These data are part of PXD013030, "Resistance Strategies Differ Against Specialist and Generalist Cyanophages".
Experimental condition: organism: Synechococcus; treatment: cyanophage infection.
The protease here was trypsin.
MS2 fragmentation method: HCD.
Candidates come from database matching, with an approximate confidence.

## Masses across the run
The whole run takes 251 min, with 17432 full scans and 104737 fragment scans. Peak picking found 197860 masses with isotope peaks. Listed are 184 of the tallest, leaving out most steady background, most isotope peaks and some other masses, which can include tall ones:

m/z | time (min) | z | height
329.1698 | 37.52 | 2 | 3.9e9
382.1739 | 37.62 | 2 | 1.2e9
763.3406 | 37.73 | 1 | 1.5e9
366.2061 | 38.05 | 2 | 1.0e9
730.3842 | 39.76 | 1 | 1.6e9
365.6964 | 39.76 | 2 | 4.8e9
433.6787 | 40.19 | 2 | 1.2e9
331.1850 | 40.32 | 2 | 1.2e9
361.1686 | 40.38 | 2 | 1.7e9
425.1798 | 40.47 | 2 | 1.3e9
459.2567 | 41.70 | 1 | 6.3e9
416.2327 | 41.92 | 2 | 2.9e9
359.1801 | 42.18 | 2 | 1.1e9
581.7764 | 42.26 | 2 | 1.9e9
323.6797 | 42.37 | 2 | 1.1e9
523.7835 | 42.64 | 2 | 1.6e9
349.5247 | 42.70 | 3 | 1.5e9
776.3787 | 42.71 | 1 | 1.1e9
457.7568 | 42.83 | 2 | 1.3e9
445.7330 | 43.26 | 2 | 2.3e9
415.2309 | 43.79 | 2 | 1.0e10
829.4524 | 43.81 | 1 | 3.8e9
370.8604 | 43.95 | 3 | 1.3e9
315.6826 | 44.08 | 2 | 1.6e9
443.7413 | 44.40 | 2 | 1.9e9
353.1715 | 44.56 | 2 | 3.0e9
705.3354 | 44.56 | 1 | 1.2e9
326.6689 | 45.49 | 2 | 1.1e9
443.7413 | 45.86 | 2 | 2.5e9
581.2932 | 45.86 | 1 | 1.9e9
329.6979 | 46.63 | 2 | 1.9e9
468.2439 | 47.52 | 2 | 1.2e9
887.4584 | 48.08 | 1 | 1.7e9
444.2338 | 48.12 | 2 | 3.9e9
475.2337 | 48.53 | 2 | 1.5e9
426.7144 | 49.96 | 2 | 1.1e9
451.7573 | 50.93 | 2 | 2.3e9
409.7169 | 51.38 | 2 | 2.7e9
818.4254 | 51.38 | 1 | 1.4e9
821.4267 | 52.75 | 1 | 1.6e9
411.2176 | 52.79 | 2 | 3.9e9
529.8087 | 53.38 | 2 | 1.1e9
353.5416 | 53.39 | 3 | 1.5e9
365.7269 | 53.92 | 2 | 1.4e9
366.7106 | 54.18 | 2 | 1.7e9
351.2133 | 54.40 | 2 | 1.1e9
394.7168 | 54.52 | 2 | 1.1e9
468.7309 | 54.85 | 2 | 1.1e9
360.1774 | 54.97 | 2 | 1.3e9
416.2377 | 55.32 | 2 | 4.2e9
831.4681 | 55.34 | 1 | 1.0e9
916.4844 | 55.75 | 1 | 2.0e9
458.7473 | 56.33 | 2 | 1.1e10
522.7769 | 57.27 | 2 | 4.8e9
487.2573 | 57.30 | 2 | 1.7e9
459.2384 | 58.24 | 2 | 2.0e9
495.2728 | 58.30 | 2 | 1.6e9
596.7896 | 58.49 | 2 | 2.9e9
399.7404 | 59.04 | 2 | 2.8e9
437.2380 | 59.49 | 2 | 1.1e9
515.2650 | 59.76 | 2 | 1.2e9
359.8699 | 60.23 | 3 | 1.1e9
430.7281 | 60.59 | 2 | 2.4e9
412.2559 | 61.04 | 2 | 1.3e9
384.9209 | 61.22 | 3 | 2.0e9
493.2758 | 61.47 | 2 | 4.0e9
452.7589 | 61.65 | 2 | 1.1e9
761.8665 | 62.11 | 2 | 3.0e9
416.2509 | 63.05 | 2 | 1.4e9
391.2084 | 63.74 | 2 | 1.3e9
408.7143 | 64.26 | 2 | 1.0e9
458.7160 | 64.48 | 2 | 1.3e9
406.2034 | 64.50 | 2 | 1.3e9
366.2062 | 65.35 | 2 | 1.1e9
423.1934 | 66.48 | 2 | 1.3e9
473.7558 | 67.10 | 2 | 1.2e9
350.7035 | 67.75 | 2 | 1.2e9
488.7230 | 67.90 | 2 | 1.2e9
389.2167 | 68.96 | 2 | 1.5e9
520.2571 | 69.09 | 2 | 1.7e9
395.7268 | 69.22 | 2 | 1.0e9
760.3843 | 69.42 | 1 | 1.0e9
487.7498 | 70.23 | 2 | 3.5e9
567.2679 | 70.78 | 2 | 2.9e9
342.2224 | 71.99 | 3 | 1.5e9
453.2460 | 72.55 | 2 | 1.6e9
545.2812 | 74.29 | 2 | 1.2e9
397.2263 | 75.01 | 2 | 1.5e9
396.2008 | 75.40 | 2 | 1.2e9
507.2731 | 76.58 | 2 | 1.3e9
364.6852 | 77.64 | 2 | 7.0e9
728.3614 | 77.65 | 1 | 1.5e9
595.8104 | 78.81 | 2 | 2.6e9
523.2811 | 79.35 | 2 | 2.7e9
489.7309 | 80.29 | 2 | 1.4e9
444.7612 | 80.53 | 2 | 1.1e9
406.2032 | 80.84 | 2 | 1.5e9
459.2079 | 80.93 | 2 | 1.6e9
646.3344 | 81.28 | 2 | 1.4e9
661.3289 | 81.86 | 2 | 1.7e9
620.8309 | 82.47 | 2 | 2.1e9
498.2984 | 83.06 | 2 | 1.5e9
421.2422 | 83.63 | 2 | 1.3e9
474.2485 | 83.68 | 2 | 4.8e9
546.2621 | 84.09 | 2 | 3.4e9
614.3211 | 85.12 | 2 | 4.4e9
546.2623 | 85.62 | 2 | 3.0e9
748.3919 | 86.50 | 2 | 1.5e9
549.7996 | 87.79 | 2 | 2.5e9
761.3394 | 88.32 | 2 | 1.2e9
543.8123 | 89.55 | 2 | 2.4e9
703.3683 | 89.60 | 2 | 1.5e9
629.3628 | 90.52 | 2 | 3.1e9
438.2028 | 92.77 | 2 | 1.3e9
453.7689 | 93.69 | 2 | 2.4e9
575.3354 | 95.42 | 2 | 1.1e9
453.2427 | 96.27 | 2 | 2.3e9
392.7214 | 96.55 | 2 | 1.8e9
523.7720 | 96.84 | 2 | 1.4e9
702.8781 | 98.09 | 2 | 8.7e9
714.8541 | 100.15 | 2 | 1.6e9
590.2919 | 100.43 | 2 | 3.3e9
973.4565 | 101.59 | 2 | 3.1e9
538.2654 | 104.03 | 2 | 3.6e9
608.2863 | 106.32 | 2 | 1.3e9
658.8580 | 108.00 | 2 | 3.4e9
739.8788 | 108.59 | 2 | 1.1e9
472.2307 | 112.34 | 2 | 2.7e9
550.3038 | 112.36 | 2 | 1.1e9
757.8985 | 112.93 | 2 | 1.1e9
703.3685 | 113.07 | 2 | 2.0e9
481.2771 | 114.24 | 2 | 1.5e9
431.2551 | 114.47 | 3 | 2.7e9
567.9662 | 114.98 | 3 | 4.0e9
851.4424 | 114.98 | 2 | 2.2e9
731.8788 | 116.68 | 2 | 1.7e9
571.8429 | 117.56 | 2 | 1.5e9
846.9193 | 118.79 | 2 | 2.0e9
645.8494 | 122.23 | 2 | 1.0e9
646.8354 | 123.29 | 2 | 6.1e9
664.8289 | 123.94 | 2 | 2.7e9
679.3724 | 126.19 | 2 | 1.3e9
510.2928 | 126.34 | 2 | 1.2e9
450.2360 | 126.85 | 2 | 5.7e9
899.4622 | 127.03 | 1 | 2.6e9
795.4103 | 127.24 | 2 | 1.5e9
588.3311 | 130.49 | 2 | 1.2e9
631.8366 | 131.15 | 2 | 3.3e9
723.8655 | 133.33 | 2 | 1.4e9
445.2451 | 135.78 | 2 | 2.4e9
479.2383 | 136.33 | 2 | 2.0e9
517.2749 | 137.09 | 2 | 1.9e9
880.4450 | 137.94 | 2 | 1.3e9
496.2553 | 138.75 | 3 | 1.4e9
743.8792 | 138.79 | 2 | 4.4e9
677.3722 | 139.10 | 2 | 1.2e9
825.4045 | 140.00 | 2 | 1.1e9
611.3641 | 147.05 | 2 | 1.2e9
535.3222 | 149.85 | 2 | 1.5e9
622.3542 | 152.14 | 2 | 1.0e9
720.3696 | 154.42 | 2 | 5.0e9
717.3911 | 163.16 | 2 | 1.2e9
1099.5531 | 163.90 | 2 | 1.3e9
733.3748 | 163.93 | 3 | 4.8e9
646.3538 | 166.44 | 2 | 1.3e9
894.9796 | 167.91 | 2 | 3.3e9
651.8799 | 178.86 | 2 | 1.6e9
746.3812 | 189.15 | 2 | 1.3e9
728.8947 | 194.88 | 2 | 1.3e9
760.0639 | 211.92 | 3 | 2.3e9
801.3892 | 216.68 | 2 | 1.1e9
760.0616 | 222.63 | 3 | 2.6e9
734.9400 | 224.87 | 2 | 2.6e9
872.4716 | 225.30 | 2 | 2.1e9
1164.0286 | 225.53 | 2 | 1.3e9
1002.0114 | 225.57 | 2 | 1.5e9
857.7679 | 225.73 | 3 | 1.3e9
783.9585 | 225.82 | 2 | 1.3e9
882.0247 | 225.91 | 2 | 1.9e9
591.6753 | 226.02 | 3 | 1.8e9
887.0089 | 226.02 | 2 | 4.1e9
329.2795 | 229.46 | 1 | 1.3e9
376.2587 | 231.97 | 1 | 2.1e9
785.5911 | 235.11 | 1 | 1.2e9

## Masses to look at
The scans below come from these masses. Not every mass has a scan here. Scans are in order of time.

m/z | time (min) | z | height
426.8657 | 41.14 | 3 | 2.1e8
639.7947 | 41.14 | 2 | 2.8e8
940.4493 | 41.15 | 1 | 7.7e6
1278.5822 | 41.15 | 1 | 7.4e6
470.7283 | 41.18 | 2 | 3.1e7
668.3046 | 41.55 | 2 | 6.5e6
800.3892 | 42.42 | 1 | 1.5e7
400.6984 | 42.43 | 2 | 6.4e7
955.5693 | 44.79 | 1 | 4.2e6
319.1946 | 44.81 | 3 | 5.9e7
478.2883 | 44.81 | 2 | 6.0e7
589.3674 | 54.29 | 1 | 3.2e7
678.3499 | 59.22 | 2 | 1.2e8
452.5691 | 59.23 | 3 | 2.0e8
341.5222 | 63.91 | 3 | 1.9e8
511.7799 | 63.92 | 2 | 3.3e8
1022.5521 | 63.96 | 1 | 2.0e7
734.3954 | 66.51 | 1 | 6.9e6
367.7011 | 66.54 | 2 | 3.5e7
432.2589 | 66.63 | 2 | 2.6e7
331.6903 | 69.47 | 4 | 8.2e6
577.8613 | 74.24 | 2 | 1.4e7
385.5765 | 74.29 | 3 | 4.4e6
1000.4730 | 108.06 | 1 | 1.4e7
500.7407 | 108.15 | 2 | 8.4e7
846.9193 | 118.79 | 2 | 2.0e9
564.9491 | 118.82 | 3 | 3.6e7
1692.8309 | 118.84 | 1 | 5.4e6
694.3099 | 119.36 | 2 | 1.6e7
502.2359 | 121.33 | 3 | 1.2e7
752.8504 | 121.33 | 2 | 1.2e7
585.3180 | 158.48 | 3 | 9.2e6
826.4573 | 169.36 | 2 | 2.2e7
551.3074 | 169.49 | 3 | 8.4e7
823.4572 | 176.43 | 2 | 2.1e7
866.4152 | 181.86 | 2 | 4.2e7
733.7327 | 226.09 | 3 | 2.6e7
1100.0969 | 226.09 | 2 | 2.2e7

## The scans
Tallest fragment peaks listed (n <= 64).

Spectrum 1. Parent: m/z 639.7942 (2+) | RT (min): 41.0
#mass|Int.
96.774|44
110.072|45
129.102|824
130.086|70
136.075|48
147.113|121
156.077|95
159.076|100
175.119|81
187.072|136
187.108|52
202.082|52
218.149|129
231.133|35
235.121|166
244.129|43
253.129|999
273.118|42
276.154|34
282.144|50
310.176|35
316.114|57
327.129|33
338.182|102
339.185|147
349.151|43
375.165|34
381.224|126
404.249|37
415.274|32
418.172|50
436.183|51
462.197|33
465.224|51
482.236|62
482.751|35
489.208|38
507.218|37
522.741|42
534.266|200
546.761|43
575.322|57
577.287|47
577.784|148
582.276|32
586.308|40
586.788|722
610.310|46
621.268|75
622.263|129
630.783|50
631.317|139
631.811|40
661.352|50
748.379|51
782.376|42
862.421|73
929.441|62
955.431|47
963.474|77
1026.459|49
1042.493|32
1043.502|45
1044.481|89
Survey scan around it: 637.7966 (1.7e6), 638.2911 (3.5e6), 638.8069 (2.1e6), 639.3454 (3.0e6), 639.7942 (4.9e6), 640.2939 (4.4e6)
Identified fragments: y1 +K (147.113); y2 +E (276.154); y3 +K (404.249); y7 (748.379); y8 +N (862.421); y9 +T (963.474); y9 2+ (482.236); y10 2+ +E (546.761); y11 2+ +A (582.276); b2 +DA (187.072); b3 +E (316.114); y1-H2O (129.102); y1-NH3 (130.086); a2 (159.076); parent-H2O 2+ (630.783)
Potential peptides:
#1 DAETNASADKEK [99%]

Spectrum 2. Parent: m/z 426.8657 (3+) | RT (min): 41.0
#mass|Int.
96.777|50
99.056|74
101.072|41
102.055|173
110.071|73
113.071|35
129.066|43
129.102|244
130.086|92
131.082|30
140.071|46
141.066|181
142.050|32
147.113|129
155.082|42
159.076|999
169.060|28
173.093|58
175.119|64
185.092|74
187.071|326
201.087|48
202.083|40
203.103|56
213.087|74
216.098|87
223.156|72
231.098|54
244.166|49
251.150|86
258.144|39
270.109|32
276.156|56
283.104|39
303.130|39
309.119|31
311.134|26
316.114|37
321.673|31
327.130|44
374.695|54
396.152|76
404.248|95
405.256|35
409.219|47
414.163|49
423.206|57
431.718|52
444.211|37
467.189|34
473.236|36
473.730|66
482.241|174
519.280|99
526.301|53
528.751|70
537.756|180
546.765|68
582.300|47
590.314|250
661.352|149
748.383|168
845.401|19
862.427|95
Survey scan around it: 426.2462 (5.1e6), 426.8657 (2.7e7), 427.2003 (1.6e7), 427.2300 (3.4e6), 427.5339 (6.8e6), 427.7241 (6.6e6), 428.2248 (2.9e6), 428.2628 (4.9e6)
Same neutral mass as scan 1, at another charge and at about the same time. Shared peaks include scan 1's b3, y1, y2, y3, y7, y8, y9 2+ and y10 2+.
Identified fragments: y1 +K (147.113); y2 +E (276.156); y3 +K (404.248); y4 +D (519.280); y5 +A (590.314); y7 +AS (748.383); y7 2+ (374.695); y8 +N (862.427); y8 2+ (431.718); y9 2+ +T (482.241); y10 2+ +E (546.765); b2 +DA (187.071); b3 +E (316.114); y1-H2O (129.102); y1-NH3 (130.086); y2-H2O (258.144); y8-NH3 (845.401); y8-NH3 2+ (423.206); y9-H2O 2+ (473.236); y9-NH3 2+ (473.730); y10-H2O 2+ (537.756); b2-H2O (169.060); a2 (159.076); AE-CO internal (173.093); AE internal (201.087); ET-CO internal (203.103); ET-H2O internal (213.087); TN internal (216.098); ET internal (231.098); ADKE internal (444.211); Imm-E (102.055); y3 isotope (405.256)
Potential peptides:
#1 DAETNASADKEK [98%]

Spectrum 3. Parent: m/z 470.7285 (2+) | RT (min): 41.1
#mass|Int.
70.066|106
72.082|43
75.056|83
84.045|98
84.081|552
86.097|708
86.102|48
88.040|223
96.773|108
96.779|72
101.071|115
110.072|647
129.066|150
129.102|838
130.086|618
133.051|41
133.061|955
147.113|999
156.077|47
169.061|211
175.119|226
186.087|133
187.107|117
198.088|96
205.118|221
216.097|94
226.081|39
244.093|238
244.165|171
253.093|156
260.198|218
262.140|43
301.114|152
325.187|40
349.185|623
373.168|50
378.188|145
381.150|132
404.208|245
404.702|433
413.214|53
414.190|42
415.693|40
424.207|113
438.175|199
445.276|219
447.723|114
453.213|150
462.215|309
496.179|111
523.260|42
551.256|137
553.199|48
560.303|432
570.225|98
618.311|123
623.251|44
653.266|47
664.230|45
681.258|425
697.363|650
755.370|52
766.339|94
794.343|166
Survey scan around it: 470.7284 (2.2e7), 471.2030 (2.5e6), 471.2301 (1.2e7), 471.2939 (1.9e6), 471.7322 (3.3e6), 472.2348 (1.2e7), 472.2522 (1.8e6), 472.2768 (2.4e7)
Identified fragments: y1 +K (147.113); y2 +L (260.198); y5 +GQD (560.303); y6 +H (697.363); y6 2+ (349.185); b2 +QD (244.093); b3 +H (381.150); b4 +G (438.175); b6 +QD (681.258); b7 +L (794.343); y1-H2O (129.102); y1-NH3 (130.086); b2-H2O (226.081); b6-NH3 (664.230); a1 (101.071); a2 (216.097); a6 (653.266); a7 (766.339); parent-NH3 2+ (462.215); GQ internal (186.087); DH internal (253.093); GQD internal (301.114); Imm-Q-NH3 (84.045); Imm-K-NH3 (84.081); Imm-L/I (86.097); Imm-D (88.040); Imm-H (110.072)
Potential peptides:
#1 QDHGQDLK [98%]

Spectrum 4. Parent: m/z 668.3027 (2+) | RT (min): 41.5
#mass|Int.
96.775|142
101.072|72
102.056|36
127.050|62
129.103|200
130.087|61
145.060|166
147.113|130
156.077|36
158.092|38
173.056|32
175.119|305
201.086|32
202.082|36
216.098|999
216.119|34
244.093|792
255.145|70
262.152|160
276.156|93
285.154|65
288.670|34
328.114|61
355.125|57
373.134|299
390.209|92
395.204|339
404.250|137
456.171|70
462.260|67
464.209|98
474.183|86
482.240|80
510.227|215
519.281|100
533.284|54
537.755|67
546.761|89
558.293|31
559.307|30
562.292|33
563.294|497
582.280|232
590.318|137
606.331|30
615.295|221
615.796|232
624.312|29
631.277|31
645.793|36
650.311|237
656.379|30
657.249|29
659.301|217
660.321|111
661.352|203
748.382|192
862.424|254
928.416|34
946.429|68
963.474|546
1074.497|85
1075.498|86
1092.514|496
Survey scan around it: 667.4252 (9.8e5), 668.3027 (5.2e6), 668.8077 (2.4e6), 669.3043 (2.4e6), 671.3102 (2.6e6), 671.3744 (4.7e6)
Relative to scan 2, the neutral mass is about 57.02 Da heavier. The peaks in common include scan 2's y2, y3, y4, y5, y7, y8, y9 2+ and y10 2+. Moved by the same mass: scan 2's b2 to 244.093, b3 to 373.134.
Identified fragments: y1 +K (147.113); y2 +E (276.156); y3 +K (404.250); y4 +D (519.281); y5 +A (590.318); y7 +AS (748.382); y8 +N (862.424); y9 +T (963.474); y9 2+ (482.240); y10 +E (1092.514); y10 2+ (546.761); y11 2+ +A (582.280); b1 +[+57.0215]-D (173.056); b2 +A (244.093); b3 +E (373.134); b4 +T (474.183); y1-H2O (129.103); y1-NH3 (130.087); y6-NH3 (660.321); y10-H2O (1074.497); y10-NH3 (1075.498); y10-H2O 2+ (537.755); b3-H2O (355.125); b4-H2O (456.171); a1 (145.060); a2 (216.098); parent-H2O 2+ (659.301); AE internal (201.086); Imm-E (102.056)
Potential peptides:
#1 [+57.0215]-DAETNASADKEK [60%]
#2 D[+57.0215]AETNASADKEK [25%]

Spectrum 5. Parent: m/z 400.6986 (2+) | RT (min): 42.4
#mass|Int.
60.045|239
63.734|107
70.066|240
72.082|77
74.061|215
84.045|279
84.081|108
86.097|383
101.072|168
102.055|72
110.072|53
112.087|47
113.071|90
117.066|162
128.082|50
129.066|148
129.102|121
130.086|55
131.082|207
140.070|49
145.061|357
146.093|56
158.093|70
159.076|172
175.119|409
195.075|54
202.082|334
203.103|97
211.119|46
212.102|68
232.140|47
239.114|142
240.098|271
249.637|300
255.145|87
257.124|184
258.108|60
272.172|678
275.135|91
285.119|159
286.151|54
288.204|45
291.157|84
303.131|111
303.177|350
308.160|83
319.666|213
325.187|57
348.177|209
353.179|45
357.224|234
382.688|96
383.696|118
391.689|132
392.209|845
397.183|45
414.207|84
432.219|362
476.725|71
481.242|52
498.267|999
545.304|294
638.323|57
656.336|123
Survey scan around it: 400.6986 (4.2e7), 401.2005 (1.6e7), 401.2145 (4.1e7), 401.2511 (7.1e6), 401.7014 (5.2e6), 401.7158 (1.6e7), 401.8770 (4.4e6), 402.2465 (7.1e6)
Identified fragments: y1 +R (175.119); y2 +P (272.172); y4 +PE (498.267); y4 2+ (249.637); y6 +GT (656.336); b2 +SG (145.061); b3 +G (202.082); b4 +T (303.131); y1-NH3 (158.093); y2-NH3 (255.145); y4-NH3 (481.242); y5-H2O 2+ (291.157); y6-H2O (638.323); y6-H2O 2+ (319.666); y7-H2O 2+ (348.177); b4-H2O (285.119); a1 (60.045); a2 (117.066); a4 (275.135); parent-H2O 2+ (391.689); GT-CO internal (131.082); GT internal (159.076); Imm-P (70.066); Imm-T (74.061); Imm-E-H2O (84.045); Imm-E (102.055); Imm-R-NH3 (112.087)
Potential peptides:
#1 SGGTPEPR [99%]

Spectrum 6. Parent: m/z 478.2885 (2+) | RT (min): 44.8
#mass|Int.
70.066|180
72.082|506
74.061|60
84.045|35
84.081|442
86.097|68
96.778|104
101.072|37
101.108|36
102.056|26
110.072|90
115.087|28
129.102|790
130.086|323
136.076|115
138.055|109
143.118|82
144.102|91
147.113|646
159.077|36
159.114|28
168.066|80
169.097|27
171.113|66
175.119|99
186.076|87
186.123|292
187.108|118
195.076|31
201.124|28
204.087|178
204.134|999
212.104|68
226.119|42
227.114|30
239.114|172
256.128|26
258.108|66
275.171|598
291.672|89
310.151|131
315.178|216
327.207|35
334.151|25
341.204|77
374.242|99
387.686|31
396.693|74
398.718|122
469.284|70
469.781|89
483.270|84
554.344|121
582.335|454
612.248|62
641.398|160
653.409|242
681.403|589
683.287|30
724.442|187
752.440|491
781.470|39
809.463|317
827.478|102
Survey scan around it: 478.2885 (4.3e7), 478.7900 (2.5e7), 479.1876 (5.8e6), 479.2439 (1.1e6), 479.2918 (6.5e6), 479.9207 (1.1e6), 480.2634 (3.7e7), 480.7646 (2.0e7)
Identified fragments: y1 +K (147.113); y2 +G (204.134); y3 +A (275.171); y4 +V (374.242); y7 +PAV (641.398); b2 +AS (159.077); b3 +R (315.178); b5 +PA (483.270); b6 +V (582.335); b6 2+ (291.672); b7 +V (681.403); b7 2+ (341.204); b8 +A (752.440); b9 +G (809.463); y1-H2O (129.102); y1-NH3 (130.086); y2-H2O (186.123); y2-NH3 (187.108); a6 (554.344); a7 (653.409); a8 (724.442); a9 (781.470); parent-H2O 2+ (469.284); AV-CO internal (143.118); PA internal (169.097); AV internal (171.113); VVAG internal (327.207); Imm-P (70.066); Imm-V (72.082); Imm-K-NH3 (84.081); Imm-K (101.108)
Potential peptides:
#1 ASRPAVVAGK [99%]

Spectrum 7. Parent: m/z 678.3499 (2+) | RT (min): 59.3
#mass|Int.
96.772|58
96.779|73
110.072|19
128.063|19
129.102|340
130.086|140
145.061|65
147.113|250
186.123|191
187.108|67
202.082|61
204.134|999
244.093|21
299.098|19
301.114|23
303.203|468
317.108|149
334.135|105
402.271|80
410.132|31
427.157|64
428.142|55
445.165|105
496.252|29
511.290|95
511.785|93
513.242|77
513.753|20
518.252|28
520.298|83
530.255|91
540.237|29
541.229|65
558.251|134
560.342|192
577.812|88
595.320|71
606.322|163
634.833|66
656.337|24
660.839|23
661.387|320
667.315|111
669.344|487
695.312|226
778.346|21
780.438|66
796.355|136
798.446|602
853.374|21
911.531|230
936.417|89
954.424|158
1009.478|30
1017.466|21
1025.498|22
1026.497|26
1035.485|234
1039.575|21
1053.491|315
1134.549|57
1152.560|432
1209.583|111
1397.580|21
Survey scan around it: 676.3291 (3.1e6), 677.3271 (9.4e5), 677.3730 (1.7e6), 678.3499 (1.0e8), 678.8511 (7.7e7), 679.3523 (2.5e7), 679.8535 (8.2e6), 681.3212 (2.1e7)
Identified fragments: y1 +K (147.113); y2 +G (204.134); y3 +V (303.203); y4 +V (402.271); y6 +GT (560.342); y7 +T (661.387); y8 +H (798.446); y9 +L (911.531); y10 2+ +Q (520.298); y11 2+ +D (577.812); y12 2+ +G (606.322); y13 2+ +G (634.833); b2 +SG (145.061); b3 +G (202.082); b4 +D (317.108); b5 +Q (445.165); b6 +L (558.251); b7 +H (695.312); b8 +T (796.355); b9 +G (853.374); b10 +T (954.424); b11 +V (1053.491); b12 +V (1152.560); b13 +G (1209.583); y1-H2O (129.102); y1-NH3 (130.086); y2-H2O (186.123); y2-NH3 (187.108); y8-H2O (780.438); y10-H2O 2+ (511.290); y10-NH3 2+ (511.785); b4-H2O (299.098); b5-H2O (427.157); b5-NH3 (428.142); b6-H2O (540.237); b6-NH3 (541.229); b8-H2O (778.346); b10-H2O (936.417); b11-H2O (1035.485); b12-H2O (1134.549); a6 (530.255); a7 (667.315); a11 (1025.498); parent-H2O 2+ (669.344); DQ internal (244.093); GDQ internal (301.114); Imm-H (110.072); a11 isotope (1026.497)
Potential peptides:
#1 SGGDQLHTGTVVGK [99%]

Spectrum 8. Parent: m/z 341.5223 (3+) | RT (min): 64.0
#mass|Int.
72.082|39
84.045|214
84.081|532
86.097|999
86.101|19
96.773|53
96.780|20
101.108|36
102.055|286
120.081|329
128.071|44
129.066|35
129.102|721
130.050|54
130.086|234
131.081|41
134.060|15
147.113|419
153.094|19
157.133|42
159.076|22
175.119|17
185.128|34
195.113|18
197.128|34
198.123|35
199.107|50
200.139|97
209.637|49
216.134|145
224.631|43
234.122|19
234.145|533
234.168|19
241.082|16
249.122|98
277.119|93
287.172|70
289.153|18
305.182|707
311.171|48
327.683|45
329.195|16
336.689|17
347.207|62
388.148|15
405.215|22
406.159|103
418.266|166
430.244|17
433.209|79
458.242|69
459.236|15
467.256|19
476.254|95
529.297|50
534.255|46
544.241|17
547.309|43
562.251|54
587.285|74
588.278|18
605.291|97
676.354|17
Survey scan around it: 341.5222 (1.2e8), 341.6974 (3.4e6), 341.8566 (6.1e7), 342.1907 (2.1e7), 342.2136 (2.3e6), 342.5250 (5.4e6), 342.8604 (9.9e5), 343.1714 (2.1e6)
Identified fragments: y1 +K (147.113); y2 +S (234.145); y3 +A (305.182); y3 2+ (153.094); y4 +L (418.266); y4 2+ (209.637); y5 +E (547.309); y6 +E (676.354); b2 +AK (200.139); b3 +F (347.207); b4 +E (476.254); b5 +E (605.291); y1-H2O (129.102); y1-NH3 (130.086); y2-H2O (216.134); y3-H2O (287.172); y5-H2O (529.297); y8-H2O 2+ (467.256); b3-H2O (329.195); b4-H2O (458.242); b5-H2O (587.285); AS-CO internal (131.081); LA-CO internal (157.133); AS internal (159.076); LA internal (185.128); FE-CO internal (249.122); FE internal (277.119); FEE-H2O internal (388.148); KFE internal (405.215); FEE internal (406.159); KFEE internal (534.255); Imm-E-H2O (84.045); Imm-K-NH3 (84.081); Imm-L/I (86.097); Imm-K (101.108); Imm-E (102.055); Imm-F (120.081); b5-H2O isotope (588.278)
Potential peptides:
#1 AKFEELASK [99%]

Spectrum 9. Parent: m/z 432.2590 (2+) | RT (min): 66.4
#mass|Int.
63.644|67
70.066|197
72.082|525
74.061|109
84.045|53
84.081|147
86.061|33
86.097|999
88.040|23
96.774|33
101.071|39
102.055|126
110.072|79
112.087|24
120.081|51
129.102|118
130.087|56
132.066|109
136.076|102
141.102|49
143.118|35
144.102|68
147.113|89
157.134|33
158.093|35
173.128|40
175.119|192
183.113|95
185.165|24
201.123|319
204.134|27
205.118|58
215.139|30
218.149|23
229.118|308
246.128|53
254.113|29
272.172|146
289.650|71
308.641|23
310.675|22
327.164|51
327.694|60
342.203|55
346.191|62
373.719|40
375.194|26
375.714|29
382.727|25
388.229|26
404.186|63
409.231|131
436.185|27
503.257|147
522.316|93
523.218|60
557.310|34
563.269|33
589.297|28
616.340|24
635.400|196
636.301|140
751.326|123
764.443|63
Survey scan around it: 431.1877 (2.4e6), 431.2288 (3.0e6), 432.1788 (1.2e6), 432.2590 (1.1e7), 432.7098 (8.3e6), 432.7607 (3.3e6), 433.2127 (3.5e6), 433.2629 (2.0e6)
Identified fragments: y1 +R (175.119); y2 +P (272.172); y3 +H (409.231); y4 +L (522.316); y5 +I (635.400); y6 +E (764.443); y6 2+ (382.727); b2 +VE (229.118); b3 +I (342.203); y1-NH3 (158.093); y6-H2O 2+ (373.719); a2 (201.123); Imm-P (70.066); Imm-V (72.082); Imm-E-H2O (84.045); Imm-L/I (86.097); Imm-E (102.055); Imm-H (110.072); Imm-R-NH3 (112.087)
Potential peptides:
#1 VEILHPR [99%]

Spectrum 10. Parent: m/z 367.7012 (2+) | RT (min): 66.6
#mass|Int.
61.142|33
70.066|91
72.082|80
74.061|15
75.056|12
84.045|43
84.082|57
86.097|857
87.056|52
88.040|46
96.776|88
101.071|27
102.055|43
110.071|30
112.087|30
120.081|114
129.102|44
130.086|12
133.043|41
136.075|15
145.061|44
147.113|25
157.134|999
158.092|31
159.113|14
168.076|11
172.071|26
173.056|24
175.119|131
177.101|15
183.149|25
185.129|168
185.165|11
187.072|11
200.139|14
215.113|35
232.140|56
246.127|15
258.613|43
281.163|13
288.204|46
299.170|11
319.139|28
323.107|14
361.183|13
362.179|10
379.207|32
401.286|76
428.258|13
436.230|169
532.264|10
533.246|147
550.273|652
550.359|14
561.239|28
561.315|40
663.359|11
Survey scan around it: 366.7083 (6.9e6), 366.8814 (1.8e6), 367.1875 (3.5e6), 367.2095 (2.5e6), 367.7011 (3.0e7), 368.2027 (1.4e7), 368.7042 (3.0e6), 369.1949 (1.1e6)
Identified fragments: y1 +R (175.119); y2 +G (232.140); y3 +F (379.207); y4 +G (436.230); y5 +N (550.273); y6 +I (663.359); b2 +AI (185.129); b3 +N (299.170); y1-NH3 (158.092); y2-NH3 (215.113); y3-NH3 (362.179); y5-NH3 (533.246); b3-H2O (281.163); a2 (157.134); NG internal (172.071); NGF internal (319.139); Imm-L/I (86.097); Imm-N (87.056); Imm-R-NH3 (112.087); Imm-F (120.081)
Potential peptides:
#1 AINGFGR [99%]

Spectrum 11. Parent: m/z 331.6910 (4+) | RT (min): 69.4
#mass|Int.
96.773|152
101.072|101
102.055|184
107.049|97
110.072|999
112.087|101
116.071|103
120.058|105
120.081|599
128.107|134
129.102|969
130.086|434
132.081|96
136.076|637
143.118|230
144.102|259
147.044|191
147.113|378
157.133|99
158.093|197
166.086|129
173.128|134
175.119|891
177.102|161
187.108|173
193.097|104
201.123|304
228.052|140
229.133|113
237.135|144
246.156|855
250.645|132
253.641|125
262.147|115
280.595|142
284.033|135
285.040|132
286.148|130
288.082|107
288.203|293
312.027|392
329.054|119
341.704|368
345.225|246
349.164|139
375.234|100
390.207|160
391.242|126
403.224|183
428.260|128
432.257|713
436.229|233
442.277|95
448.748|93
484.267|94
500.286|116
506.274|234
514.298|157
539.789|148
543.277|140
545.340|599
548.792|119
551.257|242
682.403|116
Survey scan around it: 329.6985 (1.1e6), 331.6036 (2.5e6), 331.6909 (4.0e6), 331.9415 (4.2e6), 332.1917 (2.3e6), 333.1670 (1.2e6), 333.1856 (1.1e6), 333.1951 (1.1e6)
Identified fragments: y1 +R (175.119); y2 +A (246.156); y3 +V (345.225); y4 +S (432.257); y5 +L (545.340); y6 +H (682.403); y6 2+ (341.704); y7 2+ +V (391.242); y8 2+ +D (448.748); y9 2+ +A (484.267); y10 2+ +E (548.792); b5 (543.277); b7 2+ +VH (390.207); y1-NH3 (158.093); y2-NH3 (229.133); Imm-E (102.055); Imm-H (110.072); Imm-R-NH3 (112.087)
Potential peptides:
#1 VKEADVHLSVAR [99%]

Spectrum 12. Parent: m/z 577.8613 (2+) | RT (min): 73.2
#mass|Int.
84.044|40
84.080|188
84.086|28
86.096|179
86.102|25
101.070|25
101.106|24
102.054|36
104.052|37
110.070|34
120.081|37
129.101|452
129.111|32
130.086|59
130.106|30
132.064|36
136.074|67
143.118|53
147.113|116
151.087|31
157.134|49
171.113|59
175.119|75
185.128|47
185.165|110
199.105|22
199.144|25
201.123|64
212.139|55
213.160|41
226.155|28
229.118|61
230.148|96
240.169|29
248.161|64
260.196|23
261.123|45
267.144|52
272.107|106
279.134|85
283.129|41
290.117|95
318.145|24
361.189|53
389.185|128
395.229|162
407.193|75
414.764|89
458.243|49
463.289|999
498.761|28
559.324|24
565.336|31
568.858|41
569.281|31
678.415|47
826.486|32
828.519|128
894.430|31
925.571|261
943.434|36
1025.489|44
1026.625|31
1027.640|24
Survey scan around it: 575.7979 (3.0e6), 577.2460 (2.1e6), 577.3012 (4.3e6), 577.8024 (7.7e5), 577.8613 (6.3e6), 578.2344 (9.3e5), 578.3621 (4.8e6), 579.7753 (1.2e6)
Identified fragments: y1 +K (147.113); y2 +T (248.161); y8 (828.519); y8 2+ (414.764); y9 +P (925.571); y9 2+ (463.289); y10 +T (1026.625); b2 +KT (230.148); y1-H2O (129.101); y1-NH3 (130.086); b2-H2O (212.139); a1 (101.106); parent-H2O 2+ (568.858); TP-CO internal (171.113); VL-CO internal (185.165); TP internal (199.105); VL internal (213.160); PPASVL internal (565.336); Imm-K-NH3 (84.080); Imm-L/I (86.096); y1-H2O isotope (130.106); y10 isotope (1027.640)
Potential peptides:
#1 KTPPASVLITK [99%]

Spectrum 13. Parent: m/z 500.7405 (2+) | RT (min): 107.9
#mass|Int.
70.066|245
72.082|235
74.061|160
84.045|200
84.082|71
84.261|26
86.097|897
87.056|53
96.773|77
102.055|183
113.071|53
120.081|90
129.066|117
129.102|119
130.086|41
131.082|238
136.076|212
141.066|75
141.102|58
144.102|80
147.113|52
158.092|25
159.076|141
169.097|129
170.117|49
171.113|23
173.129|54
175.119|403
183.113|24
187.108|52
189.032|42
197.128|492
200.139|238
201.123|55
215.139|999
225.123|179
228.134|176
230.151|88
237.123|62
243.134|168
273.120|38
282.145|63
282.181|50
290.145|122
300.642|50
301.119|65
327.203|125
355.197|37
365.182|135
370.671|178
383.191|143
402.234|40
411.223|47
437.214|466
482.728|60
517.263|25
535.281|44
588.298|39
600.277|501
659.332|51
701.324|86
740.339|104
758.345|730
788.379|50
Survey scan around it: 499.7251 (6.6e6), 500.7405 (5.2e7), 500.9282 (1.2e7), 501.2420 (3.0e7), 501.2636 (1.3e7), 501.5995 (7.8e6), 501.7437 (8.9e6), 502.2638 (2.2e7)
Identified fragments: y1 +R (175.119); y2 +D (290.145); y3 +F (437.214); y4 +Y (600.277); y4 2+ (300.642); y5 +T (701.324); y6 +G (758.345); b2 +EI (243.134); y1-NH3 (158.092); y2-NH3 (273.120); y6-H2O (740.339); y6-H2O 2+ (370.671); b2-H2O (225.123); b3-H2O (282.145); b4-H2O (383.191); a1 (102.055); a2 (215.139); GT-CO internal (131.082); GT-H2O internal (141.066); GT internal (159.076); IG internal (171.113); Imm-T (74.061); Imm-E-H2O (84.045); Imm-L/I (86.097); Imm-F (120.081); Imm-Y (136.076)
Potential peptides:
#1 EIGTYFDR [99%]

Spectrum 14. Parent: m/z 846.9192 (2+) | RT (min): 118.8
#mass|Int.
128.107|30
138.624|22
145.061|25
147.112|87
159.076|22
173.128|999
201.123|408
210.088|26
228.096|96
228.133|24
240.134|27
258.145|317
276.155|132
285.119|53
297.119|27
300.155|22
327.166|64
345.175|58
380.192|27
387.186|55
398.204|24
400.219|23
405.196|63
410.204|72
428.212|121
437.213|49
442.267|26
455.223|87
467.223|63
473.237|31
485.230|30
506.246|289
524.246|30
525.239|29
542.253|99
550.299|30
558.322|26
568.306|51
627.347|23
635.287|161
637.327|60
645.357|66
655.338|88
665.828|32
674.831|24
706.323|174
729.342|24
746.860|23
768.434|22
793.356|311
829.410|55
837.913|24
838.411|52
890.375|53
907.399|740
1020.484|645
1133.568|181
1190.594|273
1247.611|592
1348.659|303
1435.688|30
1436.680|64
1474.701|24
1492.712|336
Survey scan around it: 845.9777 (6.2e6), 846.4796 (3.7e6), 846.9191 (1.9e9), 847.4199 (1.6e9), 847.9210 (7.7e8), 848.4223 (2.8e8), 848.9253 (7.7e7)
Identified fragments: y1 +K (147.112); y2 +E (276.155); y3 +E (405.196); y4 +T (506.246); y5 +E (635.287); y6 +A (706.323); y7 +S (793.356); y8 +N (907.399); y9 +L (1020.484); y10 +L (1133.568); y11 +G (1190.594); y12 +G (1247.611); y13 +T (1348.659); y13 2+ (674.831); y14 +S (1435.688); y15 +G (1492.712); y15 2+ (746.860); b2 +SI (201.123); b3 +G (258.145); b4 +S (345.175); y3-H2O (387.186); y8-NH3 (890.375); y13-H2O 2+ (665.828); y15-H2O (1474.701); b3-H2O (240.134); b4-H2O (327.166); b5-H2O (428.212); b6-H2O (485.230); b7-H2O (542.253); b8-H2O (655.338); a2 (173.128); parent-H2O 2+ (837.913); parent-NH3 2+ (838.411); GS internal (145.061); TG internal (159.076); LN internal (228.133)
Potential peptides:
#1 SIGSTGGLLNSAETEEK [99%]

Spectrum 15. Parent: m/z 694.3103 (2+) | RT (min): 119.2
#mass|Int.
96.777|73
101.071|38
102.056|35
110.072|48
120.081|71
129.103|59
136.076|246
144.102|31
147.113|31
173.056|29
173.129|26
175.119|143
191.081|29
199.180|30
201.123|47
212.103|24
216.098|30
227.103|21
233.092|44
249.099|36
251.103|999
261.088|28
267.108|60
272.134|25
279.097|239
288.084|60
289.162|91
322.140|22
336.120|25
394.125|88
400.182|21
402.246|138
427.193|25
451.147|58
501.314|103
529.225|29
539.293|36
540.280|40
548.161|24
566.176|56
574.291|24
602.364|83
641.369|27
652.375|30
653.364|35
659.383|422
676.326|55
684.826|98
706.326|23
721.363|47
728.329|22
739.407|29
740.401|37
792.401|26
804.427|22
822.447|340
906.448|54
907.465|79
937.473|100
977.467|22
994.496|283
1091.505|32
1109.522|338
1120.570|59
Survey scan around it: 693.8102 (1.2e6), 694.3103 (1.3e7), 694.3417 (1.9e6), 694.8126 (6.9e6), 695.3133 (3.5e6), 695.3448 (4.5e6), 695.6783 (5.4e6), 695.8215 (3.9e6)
Identified fragments: y1 +R (175.119); y2 +N (289.162); y3 +L (402.246); y4 +V (501.314); y5 +T (602.364); y6 +G (659.383); y7 +Y (822.447); y8 +D (937.473); y9 +G (994.496); y10 +D (1109.522); b2 +DY (279.097); b3 +D (394.125); b4 +G (451.147); b5 +D (566.176); y2-NH3 (272.134); y6-H2O (641.369); y9-NH3 (977.467); y10-H2O (1091.505); b2-H2O (261.088); b5-H2O (548.161); a2 (251.103); DG internal (173.056); TV-CO internal (173.129); TV internal (201.123); DGD internal (288.084); YGT internal (322.140); YDG internal (336.120); Imm-Y (136.076)
Potential peptides:
#1 DYDGDYGTVLNR [99%]

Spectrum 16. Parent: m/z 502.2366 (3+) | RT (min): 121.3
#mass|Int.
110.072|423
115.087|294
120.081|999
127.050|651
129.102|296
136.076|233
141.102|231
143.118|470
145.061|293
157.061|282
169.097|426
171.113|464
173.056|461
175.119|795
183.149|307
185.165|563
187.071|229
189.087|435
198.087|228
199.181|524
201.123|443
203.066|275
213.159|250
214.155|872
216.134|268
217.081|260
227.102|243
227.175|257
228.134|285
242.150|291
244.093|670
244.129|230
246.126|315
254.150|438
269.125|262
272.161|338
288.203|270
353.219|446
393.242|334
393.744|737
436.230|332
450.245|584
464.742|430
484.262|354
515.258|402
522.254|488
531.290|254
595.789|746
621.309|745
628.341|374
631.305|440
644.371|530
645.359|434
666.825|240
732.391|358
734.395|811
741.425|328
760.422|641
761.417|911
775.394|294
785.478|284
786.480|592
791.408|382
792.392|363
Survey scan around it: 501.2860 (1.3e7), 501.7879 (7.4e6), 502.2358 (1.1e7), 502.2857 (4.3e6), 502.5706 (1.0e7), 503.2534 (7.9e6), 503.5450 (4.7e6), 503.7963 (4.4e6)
Identified fragments: y1 +R (175.119); y5 (621.309); y6 +L (734.395); y7 2+ +H (436.230); y8 2+ +G (464.742); y9 2+ +D (522.254); y10 2+ +F (595.789); y11 2+ +A (631.305); y12 2+ +A (666.825); b2 +GD (173.056); b3 +A (244.093); a2 (145.061); Imm-H (110.072); Imm-F (120.081)
Potential peptides:
#1 GDAAFDGHLNFNAR [99%]

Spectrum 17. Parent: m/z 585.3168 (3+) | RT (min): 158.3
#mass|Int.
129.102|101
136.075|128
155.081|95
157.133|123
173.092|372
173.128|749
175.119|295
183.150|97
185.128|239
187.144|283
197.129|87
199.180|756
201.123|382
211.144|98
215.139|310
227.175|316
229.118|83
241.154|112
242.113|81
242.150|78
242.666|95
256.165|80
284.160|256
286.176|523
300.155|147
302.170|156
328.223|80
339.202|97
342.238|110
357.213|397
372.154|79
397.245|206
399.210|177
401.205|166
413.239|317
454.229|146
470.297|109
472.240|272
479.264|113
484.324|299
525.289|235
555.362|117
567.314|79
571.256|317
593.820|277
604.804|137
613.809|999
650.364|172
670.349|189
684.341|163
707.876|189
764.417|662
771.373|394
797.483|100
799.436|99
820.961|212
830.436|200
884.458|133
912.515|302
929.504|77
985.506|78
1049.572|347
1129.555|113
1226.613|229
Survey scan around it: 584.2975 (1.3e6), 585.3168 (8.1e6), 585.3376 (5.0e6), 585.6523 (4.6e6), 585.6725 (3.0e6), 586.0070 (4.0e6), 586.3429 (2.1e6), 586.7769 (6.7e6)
Identified fragments: none
Potential peptides: not identified

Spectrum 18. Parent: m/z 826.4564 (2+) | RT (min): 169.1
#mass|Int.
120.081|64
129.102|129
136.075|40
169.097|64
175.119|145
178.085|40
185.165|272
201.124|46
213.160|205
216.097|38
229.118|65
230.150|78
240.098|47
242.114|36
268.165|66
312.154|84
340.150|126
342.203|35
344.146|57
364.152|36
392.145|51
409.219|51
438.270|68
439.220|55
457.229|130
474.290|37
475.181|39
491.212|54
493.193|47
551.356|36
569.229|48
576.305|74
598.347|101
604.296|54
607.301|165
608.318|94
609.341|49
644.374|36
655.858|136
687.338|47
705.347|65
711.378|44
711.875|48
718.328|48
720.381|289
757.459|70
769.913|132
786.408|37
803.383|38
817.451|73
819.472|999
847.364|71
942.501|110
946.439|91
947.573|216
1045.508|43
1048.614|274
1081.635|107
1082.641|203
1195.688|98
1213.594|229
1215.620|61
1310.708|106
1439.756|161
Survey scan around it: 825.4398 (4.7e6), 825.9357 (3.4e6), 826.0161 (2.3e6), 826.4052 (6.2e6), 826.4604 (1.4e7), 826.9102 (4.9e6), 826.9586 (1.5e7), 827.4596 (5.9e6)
Identified fragments: y1 +R (175.119); y3 +SF (409.219); y5 +SL (609.341); y7 +PL (819.472); y8 +K (947.573); y8 2+ (474.290); y9 +T (1048.614); y10 +F (1195.688); y10 2+ (598.347); y11 +D (1310.708); y11 2+ (655.858); y12 +E (1439.756); y12 2+ (720.381); y13 2+ +V (769.913); b2 +IV (213.160); b3 +E (342.203); b4 +D (457.229); b5 +F (604.296); b6 +T (705.347); y12-H2O 2+ (711.378); y12-NH3 2+ (711.875); b4-H2O (439.220); b6-H2O (687.338); a2 (185.165); a5 (576.305); parent-H2O 2+ (817.451); LS internal (201.124); VE internal (229.118); TK internal (230.150); VED internal (344.146); DFT internal (364.152); EDF internal (392.145); VEDF internal (491.212); EDFT internal (493.193); Imm-F (120.081)
Potential peptides:
#1 IVEDFTKPLSLSFR [99%]

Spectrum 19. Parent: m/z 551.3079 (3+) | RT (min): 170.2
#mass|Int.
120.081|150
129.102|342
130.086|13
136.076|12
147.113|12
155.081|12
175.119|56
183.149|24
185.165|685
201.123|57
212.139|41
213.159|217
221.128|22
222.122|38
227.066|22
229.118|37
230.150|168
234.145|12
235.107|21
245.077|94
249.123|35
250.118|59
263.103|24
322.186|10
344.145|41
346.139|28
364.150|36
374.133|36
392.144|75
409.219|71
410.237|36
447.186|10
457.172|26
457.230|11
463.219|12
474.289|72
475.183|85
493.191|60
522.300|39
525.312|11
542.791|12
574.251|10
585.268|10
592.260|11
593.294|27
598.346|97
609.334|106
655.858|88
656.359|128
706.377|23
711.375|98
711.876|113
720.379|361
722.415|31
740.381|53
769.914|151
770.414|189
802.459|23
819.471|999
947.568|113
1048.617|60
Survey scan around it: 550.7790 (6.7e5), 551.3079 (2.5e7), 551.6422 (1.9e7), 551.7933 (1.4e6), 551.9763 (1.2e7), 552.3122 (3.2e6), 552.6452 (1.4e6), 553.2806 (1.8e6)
The same neutral mass as scan 18, at another charge. Shared peaks include that scan's y7, y8, y8 2+, y9, y10 2+, y11 2+, y12 2+ and y13 2+.
Identified fragments: y1 +R (175.119); y2 +F (322.186); y3 +S (409.219); y4 +L (522.300); y5 +S (609.334); y6 +L (722.415); y7 +P (819.471); y7 2+ (410.237); y8 +K (947.568); y8 2+ (474.289); y9 +T (1048.617); y10 2+ +F (598.346); y11 2+ +D (655.858); y12 2+ +E (720.379); y13 2+ +V (769.914); b2 +IV (213.159); b4 +ED (457.230); y12-H2O 2+ (711.375); a2 (185.165); LS internal (201.123); TK-H2O internal (212.139); FT-CO internal (221.128); ED-H2O internal (227.066); VE internal (229.118); TK internal (230.150); SF internal (235.107); ED internal (245.077); FT internal (249.123); DF internal (263.103); VED internal (344.145); DFT-H2O internal (346.139); DFT internal (364.150); EDF-H2O internal (374.133); EDF internal (392.144); EDFT internal (493.191); Imm-F (120.081); y11 2+ isotope (656.359); y12-H2O 2+ isotope (711.876); y13 2+ isotope (770.414)
Potential peptides:
#1 IVEDFTKPLSLSFR [99%]

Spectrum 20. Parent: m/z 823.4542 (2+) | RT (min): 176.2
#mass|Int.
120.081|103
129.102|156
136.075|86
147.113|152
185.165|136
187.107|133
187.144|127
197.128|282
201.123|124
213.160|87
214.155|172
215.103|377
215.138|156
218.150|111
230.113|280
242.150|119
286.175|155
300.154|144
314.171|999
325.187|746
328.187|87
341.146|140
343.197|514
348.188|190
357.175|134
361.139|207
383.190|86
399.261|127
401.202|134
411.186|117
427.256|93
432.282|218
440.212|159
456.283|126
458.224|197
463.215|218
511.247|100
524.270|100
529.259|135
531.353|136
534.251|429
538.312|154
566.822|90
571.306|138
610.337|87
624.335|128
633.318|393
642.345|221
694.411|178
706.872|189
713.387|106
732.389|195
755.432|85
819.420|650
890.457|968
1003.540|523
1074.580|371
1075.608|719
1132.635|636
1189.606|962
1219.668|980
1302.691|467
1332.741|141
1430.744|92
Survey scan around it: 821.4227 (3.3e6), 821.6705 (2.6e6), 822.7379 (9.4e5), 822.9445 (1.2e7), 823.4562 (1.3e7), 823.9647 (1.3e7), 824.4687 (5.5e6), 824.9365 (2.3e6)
Identified fragments: y1 +K (147.113); y2 +A (218.150); y4 +TL (432.282); y5 +V (531.353); y6 +Y (694.411); y10 (1075.608); y10 2+ (538.312); y11 +G (1132.635); y11 2+ (566.822); y12 +S (1219.668); y12 2+ (610.337); y13 +I (1332.741); b2 +VD (215.103); b3 +V (314.171); b4 +I (427.256); b6 +SG (571.306); y1-H2O (129.102); y2-NH3 (201.123); a2 (187.107); a3 (286.175); a4 (399.261); DVI internal (328.187); Imm-Y (136.075)
Potential peptides:
#1 VDVISGPGNIYVTLAK [45%]
#2 VDVISGPGNLYVTLAK [45%]

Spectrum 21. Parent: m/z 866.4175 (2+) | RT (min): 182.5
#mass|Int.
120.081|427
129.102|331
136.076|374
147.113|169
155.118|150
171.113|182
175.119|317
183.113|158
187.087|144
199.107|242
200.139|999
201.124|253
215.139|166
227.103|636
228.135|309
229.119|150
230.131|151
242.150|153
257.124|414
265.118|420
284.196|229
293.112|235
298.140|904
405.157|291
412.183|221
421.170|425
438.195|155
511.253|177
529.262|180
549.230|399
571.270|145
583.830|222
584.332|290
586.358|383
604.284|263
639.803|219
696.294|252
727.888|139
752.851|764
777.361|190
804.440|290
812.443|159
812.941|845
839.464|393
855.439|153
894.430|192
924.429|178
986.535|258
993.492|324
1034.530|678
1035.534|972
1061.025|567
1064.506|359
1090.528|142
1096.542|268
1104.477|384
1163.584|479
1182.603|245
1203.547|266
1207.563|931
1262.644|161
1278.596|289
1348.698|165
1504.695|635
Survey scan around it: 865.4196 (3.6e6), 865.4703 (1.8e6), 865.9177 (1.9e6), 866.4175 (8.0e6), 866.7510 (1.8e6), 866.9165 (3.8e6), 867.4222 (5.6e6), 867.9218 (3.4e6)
Identified fragments: y1 +K (147.113); y7 (777.361); y8 +F (924.429); y10 +PW (1207.563); y10 2+ (604.284); y11 +A (1278.596); y11 2+ (639.803); y13 +PE (1504.695); y13 2+ (752.851); b2 +NI (228.135); y1-H2O (129.102); a2 (200.139); PEA internal (298.140); Imm-F (120.081)
Potential peptides:
#1 NIPEAPWFTVEADDK [85%]

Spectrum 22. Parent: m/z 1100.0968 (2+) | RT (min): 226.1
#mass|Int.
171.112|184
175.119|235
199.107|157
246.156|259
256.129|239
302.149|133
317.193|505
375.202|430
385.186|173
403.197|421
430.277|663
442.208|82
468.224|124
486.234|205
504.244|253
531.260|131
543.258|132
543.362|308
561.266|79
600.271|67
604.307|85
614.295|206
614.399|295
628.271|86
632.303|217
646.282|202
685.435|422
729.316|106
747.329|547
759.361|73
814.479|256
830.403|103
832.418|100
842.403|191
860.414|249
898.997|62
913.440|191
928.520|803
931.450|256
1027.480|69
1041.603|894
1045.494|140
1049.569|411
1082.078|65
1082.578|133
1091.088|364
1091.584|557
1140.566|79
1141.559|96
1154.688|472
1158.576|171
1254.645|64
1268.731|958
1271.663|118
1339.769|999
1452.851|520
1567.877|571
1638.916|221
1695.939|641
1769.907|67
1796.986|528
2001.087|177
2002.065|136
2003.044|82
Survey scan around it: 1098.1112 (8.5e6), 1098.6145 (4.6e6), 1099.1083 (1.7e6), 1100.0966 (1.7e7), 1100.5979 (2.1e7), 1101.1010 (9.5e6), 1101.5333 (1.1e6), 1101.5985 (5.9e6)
Identified fragments: y1 +R (175.119); y2 +A (246.156); y3 +A (317.193); y4 +L (430.277); y5 +I (543.362); y6 +A (614.399); y7 +A (685.435); y8 +E (814.479); y9 +N (928.520); y10 +L (1041.603); y11 +L (1154.688); y12 +N (1268.731); y13 +A (1339.769); y14 +L (1452.851); y15 +D (1567.877); y16 +A (1638.916); y17 +G (1695.939); y18 +T (1796.986); y18 2+ (898.997); y20 +GF (2001.087); y21 2+ +P (1049.569); b2 +TP (199.107); b3 +G (256.129); b4 +F (403.197); b5 +T (504.244); b6 +G (561.266); b7 +A (632.303); b8 +D (747.329); b9 +L (860.414); b10 +A (931.450); b11 +N (1045.494); b12 +L (1158.576); b13 +L (1271.663); b18 (1769.907); b4-H2O (385.186); b5-H2O (486.234); b6-H2O (543.258); b7-H2O (614.295); b8-H2O (729.316); b9-H2O (842.403); b10-H2O (913.440); b11-H2O (1027.480); b12-H2O (1140.566); b12-NH3 (1141.559); b13-NH3 (1254.645); a2 (171.112); a4 (375.202); a7 (604.307); a9 (832.418); parent-H2O 2+ (1091.088); parent-NH3 2+ (1091.584); PGF internal (302.149); PGFTGA internal (531.260); y20 isotope (2002.065); y20 2nd isotope (2003.044)
Potential peptides:
#1 TPGFTGADLANLLNEAAILAAR [99%]

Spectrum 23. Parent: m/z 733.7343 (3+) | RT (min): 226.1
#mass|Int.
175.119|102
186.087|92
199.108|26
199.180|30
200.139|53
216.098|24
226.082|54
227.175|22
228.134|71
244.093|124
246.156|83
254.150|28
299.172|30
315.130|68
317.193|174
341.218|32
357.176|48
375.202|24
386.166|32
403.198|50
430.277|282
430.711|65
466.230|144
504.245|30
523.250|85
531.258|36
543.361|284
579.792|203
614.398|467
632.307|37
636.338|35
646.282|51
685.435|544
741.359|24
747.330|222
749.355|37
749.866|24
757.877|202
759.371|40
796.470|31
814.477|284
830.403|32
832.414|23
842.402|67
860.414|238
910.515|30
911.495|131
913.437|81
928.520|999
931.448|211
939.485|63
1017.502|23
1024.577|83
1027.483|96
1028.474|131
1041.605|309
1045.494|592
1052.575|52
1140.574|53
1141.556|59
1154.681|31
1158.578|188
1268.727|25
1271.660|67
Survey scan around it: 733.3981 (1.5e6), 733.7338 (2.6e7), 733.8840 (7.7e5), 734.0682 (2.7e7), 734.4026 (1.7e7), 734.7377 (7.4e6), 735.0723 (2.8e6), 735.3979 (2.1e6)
Same neutral mass as scan 22, at another charge and at about the same time. Shared peaks include scan 22's y5, y6, y7, y8, y9, y10, y11 and y12.
Identified fragments: y1 +R (175.119); y2 +A (246.156); y3 +A (317.193); y4 +L (430.277); y5 +I (543.361); y6 +A (614.398); y7 +A (685.435); y8 +E (814.477); y9 +N (928.520); y10 +L (1041.605); y11 +L (1154.681); y12 +N (1268.727); b2 +TP (199.108); b4 +GF (403.198); b5 +T (504.245); b7 +GA (632.307); b8 +D (747.330); b9 +L (860.414); b10 +A (931.448); b11 +N (1045.494); b12 +L (1158.578); b13 +L (1271.660); y8-H2O (796.470); y9-H2O (910.515); y9-NH3 (911.495); y10-NH3 (1024.577); b9-H2O (842.402); b10-H2O (913.437); b11-H2O (1027.483); b11-NH3 (1028.474); b12-H2O (1140.574); b12-NH3 (1141.556); a3 (228.134); a4 (375.202); a9 (832.414); a11 (1017.502); AN internal (186.087); LL-CO internal (199.180); NE-CO internal (216.098); NE-H2O internal (226.082); LL internal (227.175); NE internal (244.093); LAN internal (299.172); NEA internal (315.130); NLL internal (341.218); LNE internal (357.176); NEAA internal (386.166); PGFTGA internal (531.258)
Potential peptides:
#1 TPGFTGADLANLLNEAAILAAR [95%]

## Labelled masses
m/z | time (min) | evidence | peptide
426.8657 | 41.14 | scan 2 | DAETNASADKEK
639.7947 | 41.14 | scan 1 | DAETNASADKEK
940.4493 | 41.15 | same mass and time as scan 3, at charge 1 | QDHGQDLK
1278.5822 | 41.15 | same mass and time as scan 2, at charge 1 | DAETNASADKEK
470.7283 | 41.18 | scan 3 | QDHGQDLK
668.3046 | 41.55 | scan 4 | [+57.0215]-DAETNASADKEK (site uncertain)
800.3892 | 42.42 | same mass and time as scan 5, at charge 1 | SGGTPEPR
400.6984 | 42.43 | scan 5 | SGGTPEPR
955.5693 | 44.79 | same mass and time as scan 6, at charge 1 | ASRPAVVAGK
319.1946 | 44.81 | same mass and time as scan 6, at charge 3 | ASRPAVVAGK
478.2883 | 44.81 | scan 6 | ASRPAVVAGK
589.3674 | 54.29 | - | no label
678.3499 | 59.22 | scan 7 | SGGDQLHTGTVVGK
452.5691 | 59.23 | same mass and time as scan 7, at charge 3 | SGGDQLHTGTVVGK
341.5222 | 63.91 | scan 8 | AKFEELASK
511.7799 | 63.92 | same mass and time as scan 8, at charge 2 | AKFEELASK
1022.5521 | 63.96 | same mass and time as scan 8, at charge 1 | AKFEELASK
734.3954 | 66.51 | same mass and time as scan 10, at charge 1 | AINGFGR
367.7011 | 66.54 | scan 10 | AINGFGR
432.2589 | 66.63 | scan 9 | VEILHPR
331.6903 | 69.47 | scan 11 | VKEADVHLSVAR
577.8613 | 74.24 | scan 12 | KTPPASVLITK
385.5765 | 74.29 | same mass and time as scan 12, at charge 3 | KTPPASVLITK
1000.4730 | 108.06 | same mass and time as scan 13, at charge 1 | EIGTYFDR
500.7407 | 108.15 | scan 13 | EIGTYFDR
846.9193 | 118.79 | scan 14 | SIGSTGGLLNSAETEEK
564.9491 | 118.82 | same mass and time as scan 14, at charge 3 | SIGSTGGLLNSAETEEK
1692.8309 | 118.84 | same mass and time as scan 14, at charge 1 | SIGSTGGLLNSAETEEK
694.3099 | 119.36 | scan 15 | DYDGDYGTVLNR
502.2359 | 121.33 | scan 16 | GDAAFDGHLNFNAR
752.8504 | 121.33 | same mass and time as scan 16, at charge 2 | GDAAFDGHLNFNAR
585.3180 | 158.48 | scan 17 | no label
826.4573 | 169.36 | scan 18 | IVEDFTKPLSLSFR
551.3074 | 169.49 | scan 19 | IVEDFTKPLSLSFR
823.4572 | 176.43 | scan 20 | VDVISGPGNIYVTLAK (I or L uncertain)
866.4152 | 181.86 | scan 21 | NIPEAPWFTVEADDK
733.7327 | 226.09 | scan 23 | TPGFTGADLANLLNEAAILAAR
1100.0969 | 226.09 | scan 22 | TPGFTGADLANLLNEAAILAAR